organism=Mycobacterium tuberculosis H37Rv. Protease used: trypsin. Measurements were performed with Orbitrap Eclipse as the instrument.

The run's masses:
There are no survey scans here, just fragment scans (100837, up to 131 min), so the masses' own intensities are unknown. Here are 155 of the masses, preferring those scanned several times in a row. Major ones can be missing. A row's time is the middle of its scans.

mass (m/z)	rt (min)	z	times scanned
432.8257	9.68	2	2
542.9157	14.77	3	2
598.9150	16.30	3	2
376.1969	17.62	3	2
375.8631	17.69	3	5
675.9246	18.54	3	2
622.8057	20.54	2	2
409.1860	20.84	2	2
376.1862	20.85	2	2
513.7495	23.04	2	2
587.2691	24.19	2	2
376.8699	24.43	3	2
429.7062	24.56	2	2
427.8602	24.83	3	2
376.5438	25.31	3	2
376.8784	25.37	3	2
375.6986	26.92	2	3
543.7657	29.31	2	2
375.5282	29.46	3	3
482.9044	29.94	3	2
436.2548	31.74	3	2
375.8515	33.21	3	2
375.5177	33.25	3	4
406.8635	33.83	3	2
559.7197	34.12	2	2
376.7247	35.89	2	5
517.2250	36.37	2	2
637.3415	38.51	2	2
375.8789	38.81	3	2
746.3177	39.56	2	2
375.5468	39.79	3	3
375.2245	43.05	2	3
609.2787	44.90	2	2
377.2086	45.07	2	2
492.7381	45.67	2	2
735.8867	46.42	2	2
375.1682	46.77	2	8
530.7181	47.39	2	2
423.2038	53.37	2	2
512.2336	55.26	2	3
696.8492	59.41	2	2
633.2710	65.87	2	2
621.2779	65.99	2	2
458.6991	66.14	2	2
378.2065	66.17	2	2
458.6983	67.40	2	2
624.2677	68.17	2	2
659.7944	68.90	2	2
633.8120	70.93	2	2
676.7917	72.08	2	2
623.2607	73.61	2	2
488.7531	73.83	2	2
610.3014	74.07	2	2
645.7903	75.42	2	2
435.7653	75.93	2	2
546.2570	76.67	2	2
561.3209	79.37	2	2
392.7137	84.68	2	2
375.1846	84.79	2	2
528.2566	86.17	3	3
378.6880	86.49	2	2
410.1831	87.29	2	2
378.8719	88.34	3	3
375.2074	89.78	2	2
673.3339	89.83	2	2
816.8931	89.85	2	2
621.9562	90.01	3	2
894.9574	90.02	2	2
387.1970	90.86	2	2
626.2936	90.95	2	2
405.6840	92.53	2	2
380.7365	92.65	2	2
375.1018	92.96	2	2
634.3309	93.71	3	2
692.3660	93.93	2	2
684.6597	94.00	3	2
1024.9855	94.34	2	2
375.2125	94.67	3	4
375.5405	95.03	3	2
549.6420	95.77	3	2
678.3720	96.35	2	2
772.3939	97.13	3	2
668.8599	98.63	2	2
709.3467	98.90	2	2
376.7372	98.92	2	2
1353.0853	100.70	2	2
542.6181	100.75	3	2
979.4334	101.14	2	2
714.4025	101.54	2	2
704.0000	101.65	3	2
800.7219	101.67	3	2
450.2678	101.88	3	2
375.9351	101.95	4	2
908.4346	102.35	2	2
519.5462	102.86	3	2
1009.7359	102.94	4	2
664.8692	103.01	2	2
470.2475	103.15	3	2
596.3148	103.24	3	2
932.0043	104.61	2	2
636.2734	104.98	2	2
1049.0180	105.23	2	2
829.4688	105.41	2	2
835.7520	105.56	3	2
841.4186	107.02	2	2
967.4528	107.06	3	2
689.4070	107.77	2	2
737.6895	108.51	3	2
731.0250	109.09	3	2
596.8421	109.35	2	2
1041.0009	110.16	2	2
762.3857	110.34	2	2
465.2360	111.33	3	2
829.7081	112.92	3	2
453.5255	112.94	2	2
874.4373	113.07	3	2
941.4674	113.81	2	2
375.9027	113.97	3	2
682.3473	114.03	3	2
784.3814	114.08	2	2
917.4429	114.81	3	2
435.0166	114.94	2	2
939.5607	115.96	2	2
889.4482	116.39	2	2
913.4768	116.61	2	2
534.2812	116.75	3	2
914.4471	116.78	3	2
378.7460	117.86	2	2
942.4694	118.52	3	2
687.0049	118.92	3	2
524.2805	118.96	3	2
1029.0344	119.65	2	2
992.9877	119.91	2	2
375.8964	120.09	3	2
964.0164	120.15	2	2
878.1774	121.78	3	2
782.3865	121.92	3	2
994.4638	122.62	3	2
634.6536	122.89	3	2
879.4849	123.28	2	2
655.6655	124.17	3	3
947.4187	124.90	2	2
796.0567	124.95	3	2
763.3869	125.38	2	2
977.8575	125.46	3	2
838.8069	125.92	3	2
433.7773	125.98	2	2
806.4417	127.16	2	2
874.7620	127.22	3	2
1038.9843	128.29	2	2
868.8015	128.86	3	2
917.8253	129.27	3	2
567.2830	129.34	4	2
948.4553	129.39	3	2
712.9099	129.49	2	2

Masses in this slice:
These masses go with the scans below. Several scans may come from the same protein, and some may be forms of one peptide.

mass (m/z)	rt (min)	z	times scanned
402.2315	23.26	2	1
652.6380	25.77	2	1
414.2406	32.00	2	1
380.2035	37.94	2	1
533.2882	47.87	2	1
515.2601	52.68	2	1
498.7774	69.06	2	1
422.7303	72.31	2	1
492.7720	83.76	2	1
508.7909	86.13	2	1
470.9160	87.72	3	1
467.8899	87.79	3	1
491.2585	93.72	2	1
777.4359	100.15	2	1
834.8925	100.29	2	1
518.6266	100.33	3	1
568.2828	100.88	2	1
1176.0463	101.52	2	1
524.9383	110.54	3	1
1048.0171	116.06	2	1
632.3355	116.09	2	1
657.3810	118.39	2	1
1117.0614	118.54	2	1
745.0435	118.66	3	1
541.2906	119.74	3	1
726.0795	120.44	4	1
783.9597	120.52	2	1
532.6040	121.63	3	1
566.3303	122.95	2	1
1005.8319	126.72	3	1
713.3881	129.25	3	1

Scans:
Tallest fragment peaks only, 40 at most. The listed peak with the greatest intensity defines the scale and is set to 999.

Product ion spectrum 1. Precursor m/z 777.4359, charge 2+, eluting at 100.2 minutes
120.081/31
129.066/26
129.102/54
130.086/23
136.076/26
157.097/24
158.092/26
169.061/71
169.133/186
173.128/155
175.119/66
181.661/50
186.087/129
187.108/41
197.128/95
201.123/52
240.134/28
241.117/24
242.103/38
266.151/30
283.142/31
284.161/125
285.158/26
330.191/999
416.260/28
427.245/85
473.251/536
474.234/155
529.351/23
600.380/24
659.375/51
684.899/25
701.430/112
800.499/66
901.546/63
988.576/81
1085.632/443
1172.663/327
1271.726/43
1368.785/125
Proposed peptide: GQPVSPSTVTALVAAR
Conf.: almost certain, 99%
From: Probable phosphomannomutase PmmA (PMM) (Phosphomannose mutase) (pmmA, O86374)
Fragment annotation: y_11 at 1085.632 | y_12 at 1172.663 | b_2 at 186.087 | int. PVS at 284.161 | y_14 at 1368.785 | y_7 at 701.430 | y_10 at 988.576 | b_2-17 at 169.061 | y_1 at 175.119 | y_8 at 800.499 | y_9 at 901.546 | y_13 at 1271.726 | b_3 at 283.142 | int. PVS-18 at 266.151 | y_4 at 416.260 | a_2 at 158.092 | y_14^2 at 684.899 | y_6 at 600.380 | y_5 at 529.351

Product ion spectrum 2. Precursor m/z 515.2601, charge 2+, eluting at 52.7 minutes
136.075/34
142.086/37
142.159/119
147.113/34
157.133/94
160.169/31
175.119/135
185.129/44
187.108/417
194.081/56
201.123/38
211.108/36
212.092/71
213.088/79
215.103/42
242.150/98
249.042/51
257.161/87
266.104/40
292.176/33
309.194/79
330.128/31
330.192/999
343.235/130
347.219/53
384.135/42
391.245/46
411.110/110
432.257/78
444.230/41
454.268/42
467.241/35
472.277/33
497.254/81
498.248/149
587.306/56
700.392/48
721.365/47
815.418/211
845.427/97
Proposed peptide: DVDIDEPVK
Conf.: almost certain, 99%
From: Uncharacterized protein Rv0953c (Rv0953c, P9WKN5)
Fragment annotation: a_2 at 187.108 | y_7 at 815.418 | y_3 at 343.235 | y_5 at 587.306 | y_6 at 700.392 | b_2 at 215.103 | y_4-18 at 454.268 | y_1 at 147.113 | y_4 at 472.277 | b_3 at 330.128

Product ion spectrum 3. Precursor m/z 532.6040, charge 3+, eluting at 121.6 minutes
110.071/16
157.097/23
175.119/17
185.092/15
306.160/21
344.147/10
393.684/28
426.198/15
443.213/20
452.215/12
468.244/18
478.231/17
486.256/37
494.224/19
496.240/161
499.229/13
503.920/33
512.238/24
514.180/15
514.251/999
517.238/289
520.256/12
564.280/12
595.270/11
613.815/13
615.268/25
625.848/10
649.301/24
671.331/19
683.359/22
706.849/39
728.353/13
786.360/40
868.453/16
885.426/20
Proposed peptide: TEDARPVVIGHDMR
Conf.: highly likely, 90%
From: Probable phosphomannomutase PmmA (PMM) (Phosphomannose mutase) (pmmA, O86374)
Fragment annotation: y_5 at 615.268 | y_12^2 at 683.359 | y_2 at 306.160 | y_1 at 175.119 | imm(H) at 110.071 | b_8 at 868.453 | y_6 at 728.353 | y_11^2 at 625.848

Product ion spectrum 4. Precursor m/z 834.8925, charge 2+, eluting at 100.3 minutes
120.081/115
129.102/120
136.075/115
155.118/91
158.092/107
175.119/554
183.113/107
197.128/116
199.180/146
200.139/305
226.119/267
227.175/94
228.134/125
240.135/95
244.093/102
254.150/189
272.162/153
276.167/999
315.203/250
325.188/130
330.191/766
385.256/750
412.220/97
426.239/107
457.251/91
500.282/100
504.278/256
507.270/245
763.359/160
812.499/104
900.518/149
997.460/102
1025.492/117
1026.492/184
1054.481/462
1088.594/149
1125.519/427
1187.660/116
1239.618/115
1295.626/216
Proposed peptide: NINDGC(cam)GSTHLDPLR
Conf.: highly likely, 90%
From: Phosphoglucosamine mutase (glmM, P9WN41)
Fragment annotation: y_3 at 385.256 | y_1 at 175.119 | a_2 at 200.139 | b_2 at 228.134 | y_7^2 at 426.239 | y_1-17 at 158.092 | y_4 at 500.282
Likely co-fragmented peptide: GTLTGLAGYASGDLDTR [z=2] - b_3 at 272.162 | y_2 at 276.167 | y_4 at 504.278 | y_7 at 763.359 | y_9 at 997.460 | y_10 at 1054.481 | y_11 at 1125.519 | y_13 at 1295.626

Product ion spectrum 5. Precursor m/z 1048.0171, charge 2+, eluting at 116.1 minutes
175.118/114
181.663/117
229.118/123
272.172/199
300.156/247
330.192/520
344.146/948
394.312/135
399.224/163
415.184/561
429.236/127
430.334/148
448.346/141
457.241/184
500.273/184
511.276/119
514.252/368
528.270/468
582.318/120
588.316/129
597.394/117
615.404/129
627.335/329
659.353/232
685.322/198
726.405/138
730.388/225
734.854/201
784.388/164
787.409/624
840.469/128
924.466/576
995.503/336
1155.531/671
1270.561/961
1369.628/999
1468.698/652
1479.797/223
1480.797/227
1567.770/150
Proposed peptide: LDDLAVVVDC(cam)AHGAASSAAPR
Conf.: almost certain, 98%
From: Phosphoglucosamine mutase (glmM, P9WN41)
Fragment annotation: y_14 at 1369.628 | y_13 at 1270.561 | b_3 at 344.146 | y_12 at 1155.531 | y_15 at 1468.698 | y_9 at 787.409 | y_10 at 924.466 | int. DDLA at 415.184 | b_5 at 528.270 | y_11 at 995.503 | b_6 at 627.335 | int. DLA at 300.156 | y_7 at 659.353 | y_8 at 730.388 | y_15^2 at 734.854 | y_2 at 272.172 | y_14^2 at 685.322 | a_5 at 500.273 | y_16^2 at 784.388 | int. DLAV at 399.224 | y_16 at 1567.770 | b_7 at 726.405 | y_6 at 588.316 | b_2 at 229.118 | y_1 at 175.118

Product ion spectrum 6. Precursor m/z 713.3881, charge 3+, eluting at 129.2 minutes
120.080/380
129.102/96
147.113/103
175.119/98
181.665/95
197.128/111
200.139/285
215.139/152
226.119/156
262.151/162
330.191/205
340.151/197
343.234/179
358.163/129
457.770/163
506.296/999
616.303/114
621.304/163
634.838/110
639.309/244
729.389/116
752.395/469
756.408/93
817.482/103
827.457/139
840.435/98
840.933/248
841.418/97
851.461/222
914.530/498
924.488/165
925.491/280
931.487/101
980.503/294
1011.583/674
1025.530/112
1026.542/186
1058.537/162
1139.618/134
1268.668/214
Proposed peptide: EHTVTAIVEFPPAGTLSGIAK
Conf.: highly likely, 90%
From: Malonyl CoA-acyl carrier protein transacylase (fabD, P9WNG5)
Fragment annotation: y_11^2 at 506.296 | y_11 at 1011.583 | y_10 at 914.530 | b_7 at 752.395 | imm(F) at 120.080 | b_9 at 980.503 | y_2-18 at 200.139 | b_6 at 639.309 | b_8 at 851.461 | y_10^2 at 457.770 | b_6-18 at 621.304 | int. PAG at 226.119 | int. TL at 215.139 | y_17-18^2 at 827.457 | int. TL-18 at 197.128 | y_1 at 147.113 | y_9 at 817.482 | y_1-18 at 129.102

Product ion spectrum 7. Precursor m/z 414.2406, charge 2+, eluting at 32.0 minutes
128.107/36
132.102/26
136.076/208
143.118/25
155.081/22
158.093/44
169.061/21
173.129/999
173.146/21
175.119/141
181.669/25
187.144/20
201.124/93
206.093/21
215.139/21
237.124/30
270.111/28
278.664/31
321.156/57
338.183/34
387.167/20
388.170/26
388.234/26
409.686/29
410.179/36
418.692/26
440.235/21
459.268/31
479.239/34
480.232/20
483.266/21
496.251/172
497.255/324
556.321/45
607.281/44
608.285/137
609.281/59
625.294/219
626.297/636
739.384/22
Proposed peptide: GITPAAAAR
Conf.: highly likely, 90%
From: Uncharacterized protein Rv0953c (Rv0953c, P9WKN5)
Fragment annotation: y_1 at 175.119 | y_6 at 556.321 | y_1-17 at 158.093 | y_6^2 at 278.664 | y_5 at 459.268 | y_4 at 388.234 | a_2 at 143.118

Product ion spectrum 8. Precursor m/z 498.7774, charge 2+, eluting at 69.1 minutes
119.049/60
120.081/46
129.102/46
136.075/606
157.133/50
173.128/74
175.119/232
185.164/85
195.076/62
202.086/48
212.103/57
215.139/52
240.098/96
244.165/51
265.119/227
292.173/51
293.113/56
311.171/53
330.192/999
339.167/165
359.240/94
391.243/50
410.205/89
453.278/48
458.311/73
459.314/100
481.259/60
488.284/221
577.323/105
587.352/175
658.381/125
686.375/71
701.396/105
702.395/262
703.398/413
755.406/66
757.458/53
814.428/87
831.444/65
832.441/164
Proposed peptide: (pyro)-QQVAVLAER
Conf.: almost certain, 99%
From: Conserved protein (Rv2134c, O06241)
Fragment annotation: y_1 at 175.119 | y_4 at 488.284 | y_5 at 587.352 | b_3 at 339.167 | b_2 at 240.098 | b_4 at 410.205 | a_2 at 212.103 | y_7 at 757.458 | a_3 at 311.171

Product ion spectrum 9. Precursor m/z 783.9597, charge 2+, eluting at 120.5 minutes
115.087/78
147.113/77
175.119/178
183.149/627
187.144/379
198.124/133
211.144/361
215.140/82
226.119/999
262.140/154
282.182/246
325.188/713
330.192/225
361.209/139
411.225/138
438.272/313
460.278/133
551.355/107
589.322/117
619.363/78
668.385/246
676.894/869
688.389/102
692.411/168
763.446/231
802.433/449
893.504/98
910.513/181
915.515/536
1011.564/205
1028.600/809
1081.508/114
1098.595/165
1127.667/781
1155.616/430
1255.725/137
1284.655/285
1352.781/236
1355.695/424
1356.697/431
Proposed peptide: TLPQVLINVEVVDK
Conf.: almost certain, 99%
From: Phosphoglucosamine mutase (glmM, P9WN41)
Fragment annotation: int. PQ at 226.119 | y_12^2 at 676.894 | y_9 at 1028.600 | y_10 at 1127.667 | int. PQV at 325.188 | y_8 at 915.515 | y_7 at 802.433 | a_2 at 187.144 | int. LPQV at 438.272 | y_12-17^2 at 668.385 | y_12 at 1352.781 | y_2 at 262.140 | y_3 at 361.209 | y_11 at 1255.725 | int. PQ-28 at 198.124 | y_4 at 460.278 | y_5 at 589.322 | int. PQVLI at 551.355 | y_6 at 688.389 | b_2 at 215.140 | y_11-18^2 at 619.363 | y_1 at 147.113
Likely co-fragmented peptide: PLAEGSTFAGFTIVR [z=2] - y_1 at 175.119 | b_2 at 211.144 | b_3 at 282.182 | b_4 at 411.225 | y_6 at 692.411 | y_7 at 763.446 | y_8 at 910.513 | y_9 at 1011.564 | y_10 at 1098.595 | y_11 at 1155.616 | y_12 at 1284.655 | y_13 at 1355.695

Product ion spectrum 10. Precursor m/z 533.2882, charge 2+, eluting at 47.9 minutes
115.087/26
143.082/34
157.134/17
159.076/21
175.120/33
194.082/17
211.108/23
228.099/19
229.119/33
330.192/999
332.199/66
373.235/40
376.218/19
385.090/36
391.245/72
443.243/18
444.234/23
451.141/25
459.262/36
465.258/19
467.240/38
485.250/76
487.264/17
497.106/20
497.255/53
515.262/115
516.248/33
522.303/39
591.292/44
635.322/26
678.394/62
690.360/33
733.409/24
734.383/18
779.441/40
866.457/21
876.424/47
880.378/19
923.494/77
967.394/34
Proposed peptide: AAGSTGVAYIR
Conf.: highly likely, 90%
From: Esterase LipC (lipC, P96402)
Fragment annotation: y_9 at 923.494 | y_6 at 678.394 | y_7 at 779.441 | y_4 at 522.303 | b_2 at 143.082 | y_1 at 175.120 | a_2 at 115.087

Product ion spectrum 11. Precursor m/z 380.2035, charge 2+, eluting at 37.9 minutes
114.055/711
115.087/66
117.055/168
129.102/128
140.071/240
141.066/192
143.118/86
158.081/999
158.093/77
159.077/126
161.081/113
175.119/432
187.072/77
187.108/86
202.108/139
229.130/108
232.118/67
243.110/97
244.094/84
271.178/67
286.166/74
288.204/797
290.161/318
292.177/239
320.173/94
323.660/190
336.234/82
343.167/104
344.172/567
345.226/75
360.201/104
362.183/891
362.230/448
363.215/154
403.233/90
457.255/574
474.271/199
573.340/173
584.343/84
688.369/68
Proposed peptide: ADVADLR
Conf.: almost certain, 99%
From: glycine oxidase (thiO, P96261)
Fragment annotation: y_2 at 288.204 | y_1 at 175.119 | y_4 at 474.271 | y_5 at 573.340 | a_2 at 159.077 | y_4-17^2 at 229.130 | y_3 at 403.233 | y_1-17 at 158.093 | b_2 at 187.072 | y_6 at 688.369 | y_2-17 at 271.178

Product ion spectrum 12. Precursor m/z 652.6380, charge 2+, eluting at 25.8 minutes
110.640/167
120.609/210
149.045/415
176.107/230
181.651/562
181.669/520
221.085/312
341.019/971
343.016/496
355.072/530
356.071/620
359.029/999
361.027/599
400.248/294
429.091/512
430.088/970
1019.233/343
Proposed peptide: not identified

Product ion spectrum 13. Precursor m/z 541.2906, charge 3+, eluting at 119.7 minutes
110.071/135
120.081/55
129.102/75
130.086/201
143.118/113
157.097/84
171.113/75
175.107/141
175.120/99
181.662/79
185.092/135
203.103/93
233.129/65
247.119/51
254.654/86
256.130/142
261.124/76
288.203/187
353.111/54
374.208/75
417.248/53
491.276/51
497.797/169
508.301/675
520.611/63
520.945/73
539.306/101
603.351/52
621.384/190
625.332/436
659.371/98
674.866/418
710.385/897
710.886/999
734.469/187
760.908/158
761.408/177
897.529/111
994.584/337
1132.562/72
Proposed peptide: TTAVGDRYVLEELR
Conf.: almost certain, 99%
From: Phosphoglucosamine mutase (glmM, P9WN41)
Fragment annotation: y_12^2 M+1 at 710.886 | y_12^2 at 710.385 | y_10^2 at 625.332 | y_11^2 at 674.866 | y_2 at 288.203 | y_13^2 M+1 at 761.408 | y_13^2 at 760.908 | b_3-18 at 256.130 | a_2 at 175.107 | b_2-18 at 185.092 | y_8^2 at 539.306 | y_1 at 175.120 | y_5 at 659.371 | b_2 at 203.103 | int. VG at 157.097 | int. VG-28 at 129.102 | y_3 at 417.248
Likely co-fragmented peptide: VAQGDSAPYLLPHVR [z=3] - b_2 at 171.113 | y_4 at 508.301 | y_5 at 621.384 | y_6 at 734.469 | y_7 at 897.529 | y_8 at 994.584

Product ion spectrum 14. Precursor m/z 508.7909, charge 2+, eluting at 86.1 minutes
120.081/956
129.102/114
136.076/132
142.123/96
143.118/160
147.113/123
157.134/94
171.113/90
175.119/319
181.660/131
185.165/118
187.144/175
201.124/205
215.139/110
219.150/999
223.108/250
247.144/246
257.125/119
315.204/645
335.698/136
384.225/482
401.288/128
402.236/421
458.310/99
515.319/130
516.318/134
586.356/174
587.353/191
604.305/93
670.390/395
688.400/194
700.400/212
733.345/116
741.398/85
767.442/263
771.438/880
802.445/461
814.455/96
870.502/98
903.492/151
Proposed peptide: LTNTADLIR
Conf.: almost certain, 99%
From: Ribonucleoside-diphosphate reductase subunit beta nrdF1 (nrdF1, P9WH73)
Fragment annotation: y_7 at 802.445 | y_6-18 at 670.390 | y_1 at 175.119 | y_6 at 688.400 | y_5 at 587.353 | a_2 at 187.144 | y_8 at 903.492 | y_6-18^2 at 335.698 | y_4 at 516.318 | y_3 at 401.288 | b_2 at 215.139
Likely co-fragmented peptide: FVANALSPAK [z=2] - y_1 at 147.113 | b_2 at 247.144 | y_3 at 315.204 | y_4 at 402.236 | y_5 at 515.319 | y_6 at 586.356 | y_7 at 700.400 | y_8 at 771.438 | y_9 at 870.502

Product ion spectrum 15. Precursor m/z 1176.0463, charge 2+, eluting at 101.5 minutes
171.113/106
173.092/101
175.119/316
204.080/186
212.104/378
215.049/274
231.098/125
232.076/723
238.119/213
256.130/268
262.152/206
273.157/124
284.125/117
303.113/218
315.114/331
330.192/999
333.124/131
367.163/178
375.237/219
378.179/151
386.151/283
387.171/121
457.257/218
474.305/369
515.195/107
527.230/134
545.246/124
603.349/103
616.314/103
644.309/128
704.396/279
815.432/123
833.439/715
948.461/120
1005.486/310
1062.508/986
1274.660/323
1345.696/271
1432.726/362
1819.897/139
Proposed peptide: AC(cam)ATEPTGMSAVLGGDETEVLSR
Conf.: almost certain, 99%
From: Malonyl CoA-acyl carrier protein transacylase (fabD, P9WNG5)
Fragment annotation: y_10 at 1062.508 | b_2 at 232.076 | y_7 at 833.439 | y_4 at 474.305 | y_14 at 1432.726 | int. C(cam)AT-18 at 315.114 | y_12 at 1274.660 | y_1 at 175.119 | y_9 at 1005.486 | b_4-18 at 386.151 | y_6 at 704.396 | y_13 at 1345.696 | int. PTG at 256.130 | y_3 at 375.237 | b_3 at 303.113 | int. PTG-18 at 238.119 | y_2 at 262.152 | a_2 at 204.080 | int. C(cam)AT at 333.124 | int. TE at 231.098 | y_7-18 at 815.432 | int. PTGM at 387.171 | y_8 at 948.461 | b_5-18 at 515.195 | int. AV at 171.113 | y_5 at 603.349 | int. AT at 173.092

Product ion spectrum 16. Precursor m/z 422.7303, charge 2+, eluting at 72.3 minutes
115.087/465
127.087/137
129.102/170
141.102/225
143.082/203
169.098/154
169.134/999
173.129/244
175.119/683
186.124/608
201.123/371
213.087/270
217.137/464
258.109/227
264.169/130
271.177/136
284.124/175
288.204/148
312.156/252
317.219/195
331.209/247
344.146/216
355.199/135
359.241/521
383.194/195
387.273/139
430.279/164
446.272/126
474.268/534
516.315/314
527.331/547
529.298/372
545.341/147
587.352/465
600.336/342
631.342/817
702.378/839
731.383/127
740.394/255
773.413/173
Proposed peptide: AADLDLAR
Conf.: almost certain, 98%
From: Malonyl CoA-acyl carrier protein transacylase (fabD, P9WNG5)
Fragment annotation: y_6 at 702.378 | y_1 at 175.119 | y_4 at 474.268 | y_3 at 359.241 | y_5 at 587.352 | a_2 at 115.087 | b_3 at 258.109 | int. DLD at 344.146 | b_2 at 143.082 | y_7 at 773.413

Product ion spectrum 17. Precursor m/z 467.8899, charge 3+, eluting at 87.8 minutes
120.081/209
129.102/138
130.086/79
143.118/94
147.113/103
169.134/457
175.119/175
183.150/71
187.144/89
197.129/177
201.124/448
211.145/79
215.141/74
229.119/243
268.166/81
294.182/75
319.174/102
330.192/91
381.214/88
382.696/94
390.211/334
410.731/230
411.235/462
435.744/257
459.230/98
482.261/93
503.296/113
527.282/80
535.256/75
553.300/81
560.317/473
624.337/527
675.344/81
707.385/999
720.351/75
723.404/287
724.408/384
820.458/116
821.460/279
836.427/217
Proposed peptide: not identified
A peptide near this m/z would explain some peaks: IPVAATSFK [z=2] - y_1 at 147.113 | b_2 at 211.145 | y_2 at 294.182 | y_3 at 381.214 | y_4 at 482.261 | y_5 at 553.300 | y_6 at 624.337 | y_7 at 723.404 | y_8 at 820.458

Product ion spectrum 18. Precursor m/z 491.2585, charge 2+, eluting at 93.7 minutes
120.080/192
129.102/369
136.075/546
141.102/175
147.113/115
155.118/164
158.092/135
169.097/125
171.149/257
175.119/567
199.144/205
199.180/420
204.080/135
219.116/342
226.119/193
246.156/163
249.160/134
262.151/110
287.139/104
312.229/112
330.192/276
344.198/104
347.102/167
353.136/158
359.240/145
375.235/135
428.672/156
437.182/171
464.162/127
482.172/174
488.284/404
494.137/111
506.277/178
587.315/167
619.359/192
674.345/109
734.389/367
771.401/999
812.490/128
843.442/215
Proposed peptide: GADIEHLAR
Conf.: less likely, 25%
Alternatives: DIHQLEAR [less likely, 15%]
Different peptides fit this precursor.
From: Uncharacterized protein (ERS007681_03140, A0A654TCE0), if the peptide is right
Fragment annotation for the leading candidate: y_1 at 175.119 | y_2 at 246.156 | y_3 at 359.240 | y_1-17 at 158.092
Likely co-fragmented peptide: M(ox)VDLMISR [z=2] - y_2 at 262.151 | y_3 at 375.235 | y_4 at 506.277 | y_5 at 619.359 | y_6 at 734.389

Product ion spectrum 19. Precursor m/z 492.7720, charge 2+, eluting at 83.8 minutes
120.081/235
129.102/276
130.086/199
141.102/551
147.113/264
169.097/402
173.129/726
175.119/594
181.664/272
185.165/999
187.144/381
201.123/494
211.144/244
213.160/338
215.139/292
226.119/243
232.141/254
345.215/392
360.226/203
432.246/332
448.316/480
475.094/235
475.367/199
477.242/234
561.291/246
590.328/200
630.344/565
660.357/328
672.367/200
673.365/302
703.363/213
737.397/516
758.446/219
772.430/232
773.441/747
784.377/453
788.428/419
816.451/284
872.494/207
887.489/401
Proposed peptide: PALDDINVK
Conf.: highly likely, 90%
From: Cell division ATP-binding protein FtsE (ftsE, O05779)
Fragment annotation: a_2 at 141.102 | b_2 at 169.097 | y_8 at 887.489 | y_7 at 816.451 | y_1-18 at 129.102 | y_1 at 147.113 | y_6 at 703.363 | y_3 at 360.226 | y_1-17 at 130.086
Likely co-fragmented peptide: LVIVESPTK [z=2] - b_2 at 213.160 | y_3 at 345.215 | y_4 at 432.246 | y_5 at 561.291 | y_6 at 660.357 | y_7 at 773.441

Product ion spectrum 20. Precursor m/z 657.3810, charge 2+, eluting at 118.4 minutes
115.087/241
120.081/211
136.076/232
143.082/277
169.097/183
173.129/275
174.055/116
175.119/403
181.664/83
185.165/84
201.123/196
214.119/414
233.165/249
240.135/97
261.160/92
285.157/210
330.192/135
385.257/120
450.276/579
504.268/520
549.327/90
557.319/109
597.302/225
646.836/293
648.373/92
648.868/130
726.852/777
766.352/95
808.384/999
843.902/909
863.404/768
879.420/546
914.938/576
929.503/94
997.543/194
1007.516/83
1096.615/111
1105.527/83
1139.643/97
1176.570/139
Proposed peptide: SLVDTSGLRPLR
Conf.: highly likely, 90%
From: Probable phosphomannomutase PmmA (PMM) (Phosphomannose mutase) (pmmA, O86374)
Fragment annotation: y_8^2 at 450.276 | y_1 at 175.119 | a_2 at 173.129 | b_2 at 201.123 | y_9-17 at 997.543 | precursor-17^2 at 648.868 | y_3 at 385.257 | y_10-17 at 1096.615 | y_10^2 at 557.319 | b_11 at 1139.643 | b_9 at 929.503 | precursor-18^2 at 648.373

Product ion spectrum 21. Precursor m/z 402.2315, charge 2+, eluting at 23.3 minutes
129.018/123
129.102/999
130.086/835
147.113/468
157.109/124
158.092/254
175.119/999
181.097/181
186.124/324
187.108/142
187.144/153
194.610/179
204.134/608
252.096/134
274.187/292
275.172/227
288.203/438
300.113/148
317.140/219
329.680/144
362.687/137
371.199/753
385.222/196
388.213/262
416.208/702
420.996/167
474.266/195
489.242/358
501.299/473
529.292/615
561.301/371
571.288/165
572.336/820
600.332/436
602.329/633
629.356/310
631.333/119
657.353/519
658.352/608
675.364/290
Proposed peptide: RC(cam)VLAGK
Conf.: almost certain, 99%
From: Malonyl CoA-acyl carrier protein transacylase (fabD, P9WNG5)
Fragment annotation: y_1-18 at 129.102 | y_1-17 at 130.086 | a_5 at 572.336 | b_3 at 416.208 | b_4 at 529.292 | y_2 at 204.134 | b_6 at 657.353 | a_4 at 501.299 | y_1 at 147.113 | b_5 at 600.332 | y_2-18 at 186.124 | a_6 at 629.356 | a_3 at 388.213 | y_3 at 275.172 | b_2 at 317.140 | b_2-17 at 300.113 | y_2-17 at 187.108

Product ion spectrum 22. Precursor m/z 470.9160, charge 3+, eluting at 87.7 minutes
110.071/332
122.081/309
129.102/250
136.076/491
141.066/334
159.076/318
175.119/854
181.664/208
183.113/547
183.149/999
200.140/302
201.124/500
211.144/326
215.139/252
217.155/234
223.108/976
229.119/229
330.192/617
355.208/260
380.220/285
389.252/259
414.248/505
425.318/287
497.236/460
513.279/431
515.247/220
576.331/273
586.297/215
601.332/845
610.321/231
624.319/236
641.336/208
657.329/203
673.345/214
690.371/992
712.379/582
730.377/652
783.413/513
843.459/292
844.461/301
Proposed peptide: QVSAEIAAQSAHAK
Conf.: highly likely, 90%
From: Probable phosphomannomutase PmmA (PMM) (Phosphomannose mutase) (pmmA, O86374)
Fragment annotation: y_7 at 712.379 | y_8 at 783.413 | y_2-17 at 201.124 | b_5-18 at 497.236 | y_5 at 513.279 | imm(H) at 110.071 | a_2 at 200.140 | y_3 at 355.208 | y_1-18 at 129.102 | y_6-17 at 624.319 | b_6-18 at 610.321 | b_5 at 515.247 | y_6 at 641.336

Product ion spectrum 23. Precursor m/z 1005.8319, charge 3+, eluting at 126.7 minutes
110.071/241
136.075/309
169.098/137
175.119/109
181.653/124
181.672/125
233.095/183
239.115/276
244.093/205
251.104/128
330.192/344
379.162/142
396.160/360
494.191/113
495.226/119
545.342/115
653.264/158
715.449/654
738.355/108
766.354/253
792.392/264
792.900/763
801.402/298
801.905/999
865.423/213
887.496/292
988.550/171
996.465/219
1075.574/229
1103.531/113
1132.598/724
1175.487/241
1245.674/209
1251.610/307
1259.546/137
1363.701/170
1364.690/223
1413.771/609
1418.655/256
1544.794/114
Proposed peptide: AGDYSLGGEQSGHIVMPALGSTGDGIVTGLR
Conf.: highly likely, 90%
From: Phosphoglucosamine mutase (glmM, P9WN41)
Fragment annotation: y_12 at 1132.598 | y_7 at 715.449 | y_15 at 1413.771 | imm(Y) at 136.075 | y_9 at 887.496 | imm(H) at 110.071 | y_11 at 1075.574 | y_13 at 1245.674 | b_3 at 244.093 | y_10 at 988.550 | b_13 at 1259.546 | y_5 at 545.342 | y_16 at 1544.794 | b_5 at 494.191 | y_1 at 175.119

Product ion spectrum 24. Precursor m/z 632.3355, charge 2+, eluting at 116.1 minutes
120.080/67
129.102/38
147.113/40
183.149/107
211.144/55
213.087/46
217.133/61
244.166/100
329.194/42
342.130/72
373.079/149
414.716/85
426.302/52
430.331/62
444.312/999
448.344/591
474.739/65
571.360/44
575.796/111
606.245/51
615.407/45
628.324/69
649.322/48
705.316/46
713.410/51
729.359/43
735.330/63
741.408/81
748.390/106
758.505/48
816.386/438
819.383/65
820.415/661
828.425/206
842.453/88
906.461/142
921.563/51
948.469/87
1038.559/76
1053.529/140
Proposed peptide: LPFGTPDFIEK
Conf.: highly likely, 90%
From: Tetracyclin repressor-like C-terminal domain-containing protein (Rv0258c, P95215)
Fragment annotation: y_8 at 906.461 | y_9 at 1053.529 | y_10^2 at 575.796 | a_2 at 183.149 | y_6 at 748.390 | imm(F) at 120.080 | b_2 at 211.144 | y_1 at 147.113 | y_1-18 at 129.102

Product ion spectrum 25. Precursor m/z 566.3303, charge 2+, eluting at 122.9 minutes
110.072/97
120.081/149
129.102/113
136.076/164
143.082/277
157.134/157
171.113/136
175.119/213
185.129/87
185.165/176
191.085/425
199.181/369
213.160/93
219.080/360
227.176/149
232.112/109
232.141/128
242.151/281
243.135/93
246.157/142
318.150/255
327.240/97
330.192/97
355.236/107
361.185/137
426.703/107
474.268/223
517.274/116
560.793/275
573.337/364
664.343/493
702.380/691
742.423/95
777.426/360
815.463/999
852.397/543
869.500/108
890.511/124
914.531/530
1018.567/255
Proposed peptide: IGALLFEVNR
Conf.: almost certain, 99%
From: Conserved protein (Rv2134c, O06241)
Fragment annotation: y_5 at 664.343 | y_6 at 777.426 | b_3 at 242.151 | y_9 at 1018.567 | y_1 at 175.119 | imm(F) at 120.081 | b_2 at 171.113 | y_7 at 890.511 | y_4 at 517.274 | b_4 at 355.236 | a_4 at 327.240
Likely co-fragmented peptide: SMVLEVLEGR [z=2] - b_2 at 219.080 | y_2 at 232.141 | b_3 at 318.150 | y_3 at 361.185 | y_4 at 474.268 | y_5 at 573.337 | y_6 at 702.380 | y_7 at 815.463 | y_8 at 914.531

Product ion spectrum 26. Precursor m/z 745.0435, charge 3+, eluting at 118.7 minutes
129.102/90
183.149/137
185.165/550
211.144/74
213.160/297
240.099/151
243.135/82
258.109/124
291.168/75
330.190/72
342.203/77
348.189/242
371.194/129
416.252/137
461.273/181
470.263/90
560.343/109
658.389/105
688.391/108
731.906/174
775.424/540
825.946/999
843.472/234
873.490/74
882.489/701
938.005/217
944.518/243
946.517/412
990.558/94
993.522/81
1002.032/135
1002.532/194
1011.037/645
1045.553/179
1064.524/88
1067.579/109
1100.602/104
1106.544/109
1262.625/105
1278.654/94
Proposed peptide: DSSPSLADAFAAGVTGQGLDVVR
Conf.: about even, 60%
From: Probable phosphomannomutase PmmA (PMM) (Phosphomannose mutase) (pmmA, O86374), if the peptide is right
Fragment annotation: y_9 at 944.518 | y_8 at 843.472 | y_6 at 658.389 | y_11 at 1100.602
Likely co-fragmented peptide: VLEQLTSSTQRPYAVVLGGSK [z=3] - b_2 at 213.160 | y_3 at 291.168 | b_3 at 342.203 | y_4 at 348.189 | y_5 at 461.273 | b_4 at 470.263 | y_6 at 560.343 | y_10 at 990.558

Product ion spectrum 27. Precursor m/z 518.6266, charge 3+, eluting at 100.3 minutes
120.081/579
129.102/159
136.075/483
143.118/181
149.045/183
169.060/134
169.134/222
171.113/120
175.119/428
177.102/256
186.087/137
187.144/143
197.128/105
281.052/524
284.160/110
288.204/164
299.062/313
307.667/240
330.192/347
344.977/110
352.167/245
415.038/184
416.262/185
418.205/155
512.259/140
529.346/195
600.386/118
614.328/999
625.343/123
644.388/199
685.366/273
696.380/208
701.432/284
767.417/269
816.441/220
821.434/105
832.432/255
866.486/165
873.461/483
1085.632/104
Same neutral mass as scan 1, at another charge and at about the same time. Recurring here: scan 1's b_2, y_1, y_4, y_5, y_6, y_7 and y_11.
Proposed peptide: GQPVSPSTVTALVAAR
Conf.: highly likely, 90%
From: Probable phosphomannomutase PmmA (PMM) (Phosphomannose mutase) (pmmA, O86374)
Fragment annotation: y_1 at 175.119 | y_7 at 701.432 | y_5 at 529.346 | y_4 at 416.262 | b_2 at 186.087 | b_2-17 at 169.060 | y_6 at 600.386 | y_11 at 1085.632

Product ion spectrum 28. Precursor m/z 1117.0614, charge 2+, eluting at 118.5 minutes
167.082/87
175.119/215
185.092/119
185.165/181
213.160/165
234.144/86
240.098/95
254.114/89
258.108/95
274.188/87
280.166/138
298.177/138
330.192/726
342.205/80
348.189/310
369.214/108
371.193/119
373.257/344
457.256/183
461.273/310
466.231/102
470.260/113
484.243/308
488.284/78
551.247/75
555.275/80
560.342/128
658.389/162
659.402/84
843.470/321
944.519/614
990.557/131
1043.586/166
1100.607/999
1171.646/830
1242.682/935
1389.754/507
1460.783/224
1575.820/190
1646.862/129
Proposed peptide: DSSPSLADAFAAGVTGQGLDVVR
Conf.: almost certain, 99%
From: Probable phosphomannomutase PmmA (PMM) (Phosphomannose mutase) (pmmA, O86374)
Fragment annotation: y_11 at 1100.607 | y_13 at 1242.682 | y_12 at 1171.646 | y_9 at 944.519 | y_14 at 1389.754 | y_3 at 373.257 | y_8 at 843.470 | int. PSLAD at 484.243 | y_15 at 1460.783 | y_1 at 175.119 | y_16 at 1575.820 | y_10 at 1043.586 | y_6 at 658.389 | int. PSL-18 at 280.166 | int. PSL at 298.177 | y_17 at 1646.862 | int. LADA at 371.193 | int. SP at 185.092 | int. PSLA at 369.214 | int. ADA at 258.108 | y_2 at 274.188 | int. SP-18 at 167.082 | int. PSLADA at 555.275 | y_4 at 488.284
Likely co-fragmented peptide: VLEQLTSSTQRPYAVVLGGSK [z=2] - b_2 at 213.160 | y_2 at 234.144 | b_3 at 342.205 | y_4 at 348.189 | y_5 at 461.273 | b_4 at 470.260 | y_6 at 560.342

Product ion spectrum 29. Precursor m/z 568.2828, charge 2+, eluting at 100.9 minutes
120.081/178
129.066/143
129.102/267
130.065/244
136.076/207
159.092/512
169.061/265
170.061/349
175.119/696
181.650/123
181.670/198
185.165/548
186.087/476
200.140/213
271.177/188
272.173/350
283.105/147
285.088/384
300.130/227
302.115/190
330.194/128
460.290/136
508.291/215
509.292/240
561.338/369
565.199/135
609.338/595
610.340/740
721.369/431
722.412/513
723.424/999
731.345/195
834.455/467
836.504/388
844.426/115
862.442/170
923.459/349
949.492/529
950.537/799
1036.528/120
Proposed peptide: WDLC(cam)TATLR
Conf.: almost certain, 99%
From: Malonyl CoA-acyl carrier protein transacylase (fabD, P9WNG5)
Fragment annotation: y_1 at 175.119 | imm(W) at 159.092 | y_7 at 834.455 | y_6 at 721.369 | y_5 at 561.338 | b_2 at 302.115 | y_2-17 at 271.177 | y_4 at 460.290

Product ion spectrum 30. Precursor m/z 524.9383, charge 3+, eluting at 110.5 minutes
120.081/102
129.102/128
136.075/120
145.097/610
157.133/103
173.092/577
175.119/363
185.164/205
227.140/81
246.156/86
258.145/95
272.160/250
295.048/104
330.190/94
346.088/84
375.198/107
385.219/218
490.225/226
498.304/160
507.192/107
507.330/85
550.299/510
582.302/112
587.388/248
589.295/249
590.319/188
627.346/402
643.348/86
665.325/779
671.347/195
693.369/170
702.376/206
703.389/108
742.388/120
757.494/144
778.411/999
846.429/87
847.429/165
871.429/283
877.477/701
Proposed peptide: RDLGASAAELVDEAR
Conf.: almost certain, 99%
From: Putative antitoxin VapB12 (vapB12, P9WJ53)
Fragment annotation: y_1 at 175.119 | b_9 at 871.429 | y_5 at 589.295 | y_4 at 490.225 | b_3 at 385.219 | y_6 at 702.376 | b_7 at 671.347 | b_8 at 742.388 | b_6-18 at 582.302 | y_3 at 375.198 | a_7 at 643.348 | y_2 at 246.156
Likely co-fragmented peptide: TAVLDFIDR [z=2] - b_2 at 173.092 | b_3 at 272.160 | y_4 at 550.299 | y_5 at 665.325 | y_6 at 778.411 | y_7 at 877.477

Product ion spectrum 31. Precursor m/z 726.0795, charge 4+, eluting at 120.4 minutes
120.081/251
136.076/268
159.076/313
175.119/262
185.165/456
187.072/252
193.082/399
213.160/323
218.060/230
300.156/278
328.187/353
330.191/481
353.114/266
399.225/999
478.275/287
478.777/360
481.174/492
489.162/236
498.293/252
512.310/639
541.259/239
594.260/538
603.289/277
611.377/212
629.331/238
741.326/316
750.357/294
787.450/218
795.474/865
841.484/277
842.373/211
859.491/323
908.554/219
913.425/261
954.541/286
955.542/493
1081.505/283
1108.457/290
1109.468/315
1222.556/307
Proposed peptide: MKSDIHPAYEETTVVC(cam)GC(cam)GNTFQTR
Conf.: about even, 60%
From: Large ribosomal subunit protein bL31 (rpmE, P9WHA1), if the peptide is right
Fragment annotation: y_13-18^2 at 741.326 | imm(Y) at 136.076 | y_1 at 175.119 | imm(F) at 120.081

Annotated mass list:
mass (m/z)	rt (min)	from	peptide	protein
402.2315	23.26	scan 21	RC(cam)VLAGK	fabD
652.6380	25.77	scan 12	unassigned	-
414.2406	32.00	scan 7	GITPAAAAR	Rv0953c
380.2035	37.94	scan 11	ADVADLR	thiO
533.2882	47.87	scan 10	AAGSTGVAYIR	lipC
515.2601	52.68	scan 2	DVDIDEPVK	Rv0953c
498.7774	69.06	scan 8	(pyro)-QQVAVLAER	Conserved protein (O06241)
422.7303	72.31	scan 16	AADLDLAR	fabD
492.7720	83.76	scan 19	PALDDINVK	ftsE
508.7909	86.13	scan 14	LTNTADLIR	nrdF1
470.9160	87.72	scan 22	QVSAEIAAQSAHAK	pmmA
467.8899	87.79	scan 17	unassigned	-
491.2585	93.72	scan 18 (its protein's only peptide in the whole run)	GADIEHLAR (only a guess)	Uncharacterized protein (A0A654TCE0), if the peptide is right (rests on one peptide)
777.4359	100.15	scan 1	GQPVSPSTVTALVAAR	pmmA
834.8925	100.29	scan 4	NINDGC(cam)GSTHLDPLR	glmM
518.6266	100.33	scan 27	GQPVSPSTVTALVAAR	pmmA
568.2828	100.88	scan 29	WDLC(cam)TATLR	fabD
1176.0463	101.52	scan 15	AC(cam)ATEPTGMSAVLGGDETEVLSR	fabD
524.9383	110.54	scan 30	RDLGASAAELVDEAR	vapB12
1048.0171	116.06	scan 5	LDDLAVVVDC(cam)AHGAASSAAPR	glmM
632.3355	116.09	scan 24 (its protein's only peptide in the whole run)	LPFGTPDFIEK	Tetracyclin repressor-like C-terminal domain-containing protein (P95215) (rests on one peptide)
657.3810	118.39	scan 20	SLVDTSGLRPLR	pmmA
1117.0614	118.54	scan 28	DSSPSLADAFAAGVTGQGLDVVR	pmmA
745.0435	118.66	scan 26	DSSPSLADAFAAGVTGQGLDVVR (uncertain)	pmmA, if the peptide is right
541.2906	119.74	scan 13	TTAVGDRYVLEELR	glmM
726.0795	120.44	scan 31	MKSDIHPAYEETTVVC(cam)GC(cam)GNTFQTR (uncertain)	rpmE, if the peptide is right
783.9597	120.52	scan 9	TLPQVLINVEVVDK	glmM
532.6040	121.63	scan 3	TEDARPVVIGHDMR	pmmA
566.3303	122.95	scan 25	IGALLFEVNR	Conserved protein (O06241)
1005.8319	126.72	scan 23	AGDYSLGGEQSGHIVMPALGSTGDGIVTGLR	glmM
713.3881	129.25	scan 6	EHTVTAIVEFPPAGTLSGIAK	fabD

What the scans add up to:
- Scans 1, 3, 20, 22, 27 and 28: 5 peptides of Probable phosphomannomutase PmmA (PMM) (Phosphomannose mutase) (pmmA, O86374). These scans cover residues 43-79, 166-177, 259-274 and 449-462 of its 465 residues. Scan 26 may belong here too.
- Scans 2 and 7: 2 peptides of Uncharacterized protein Rv0953c (Rv0953c, P9WKN5). These scans cover residues 13-21 and 207-215 of its 282 residues.
- Scans 4, 5, 9, 13 and 23: 5 peptides of Phosphoglucosamine mutase (glmM, P9WN41). These scans cover residues 174-194, 214-228, 306-350 and 371-384 of its 448 residues.
- Scans 6, 15, 16, 21 and 29: 5 peptides of Malonyl CoA-acyl carrier protein transacylase (fabD, P9WNG5). These scans cover residues 36-43, 77-83, 123-145 and 250-279 of its 302 residues.
- Scans 8 and 25: 2 peptides of Conserved protein (Rv2134c, O06241). These scans cover residues 45-63 of its 195 residues.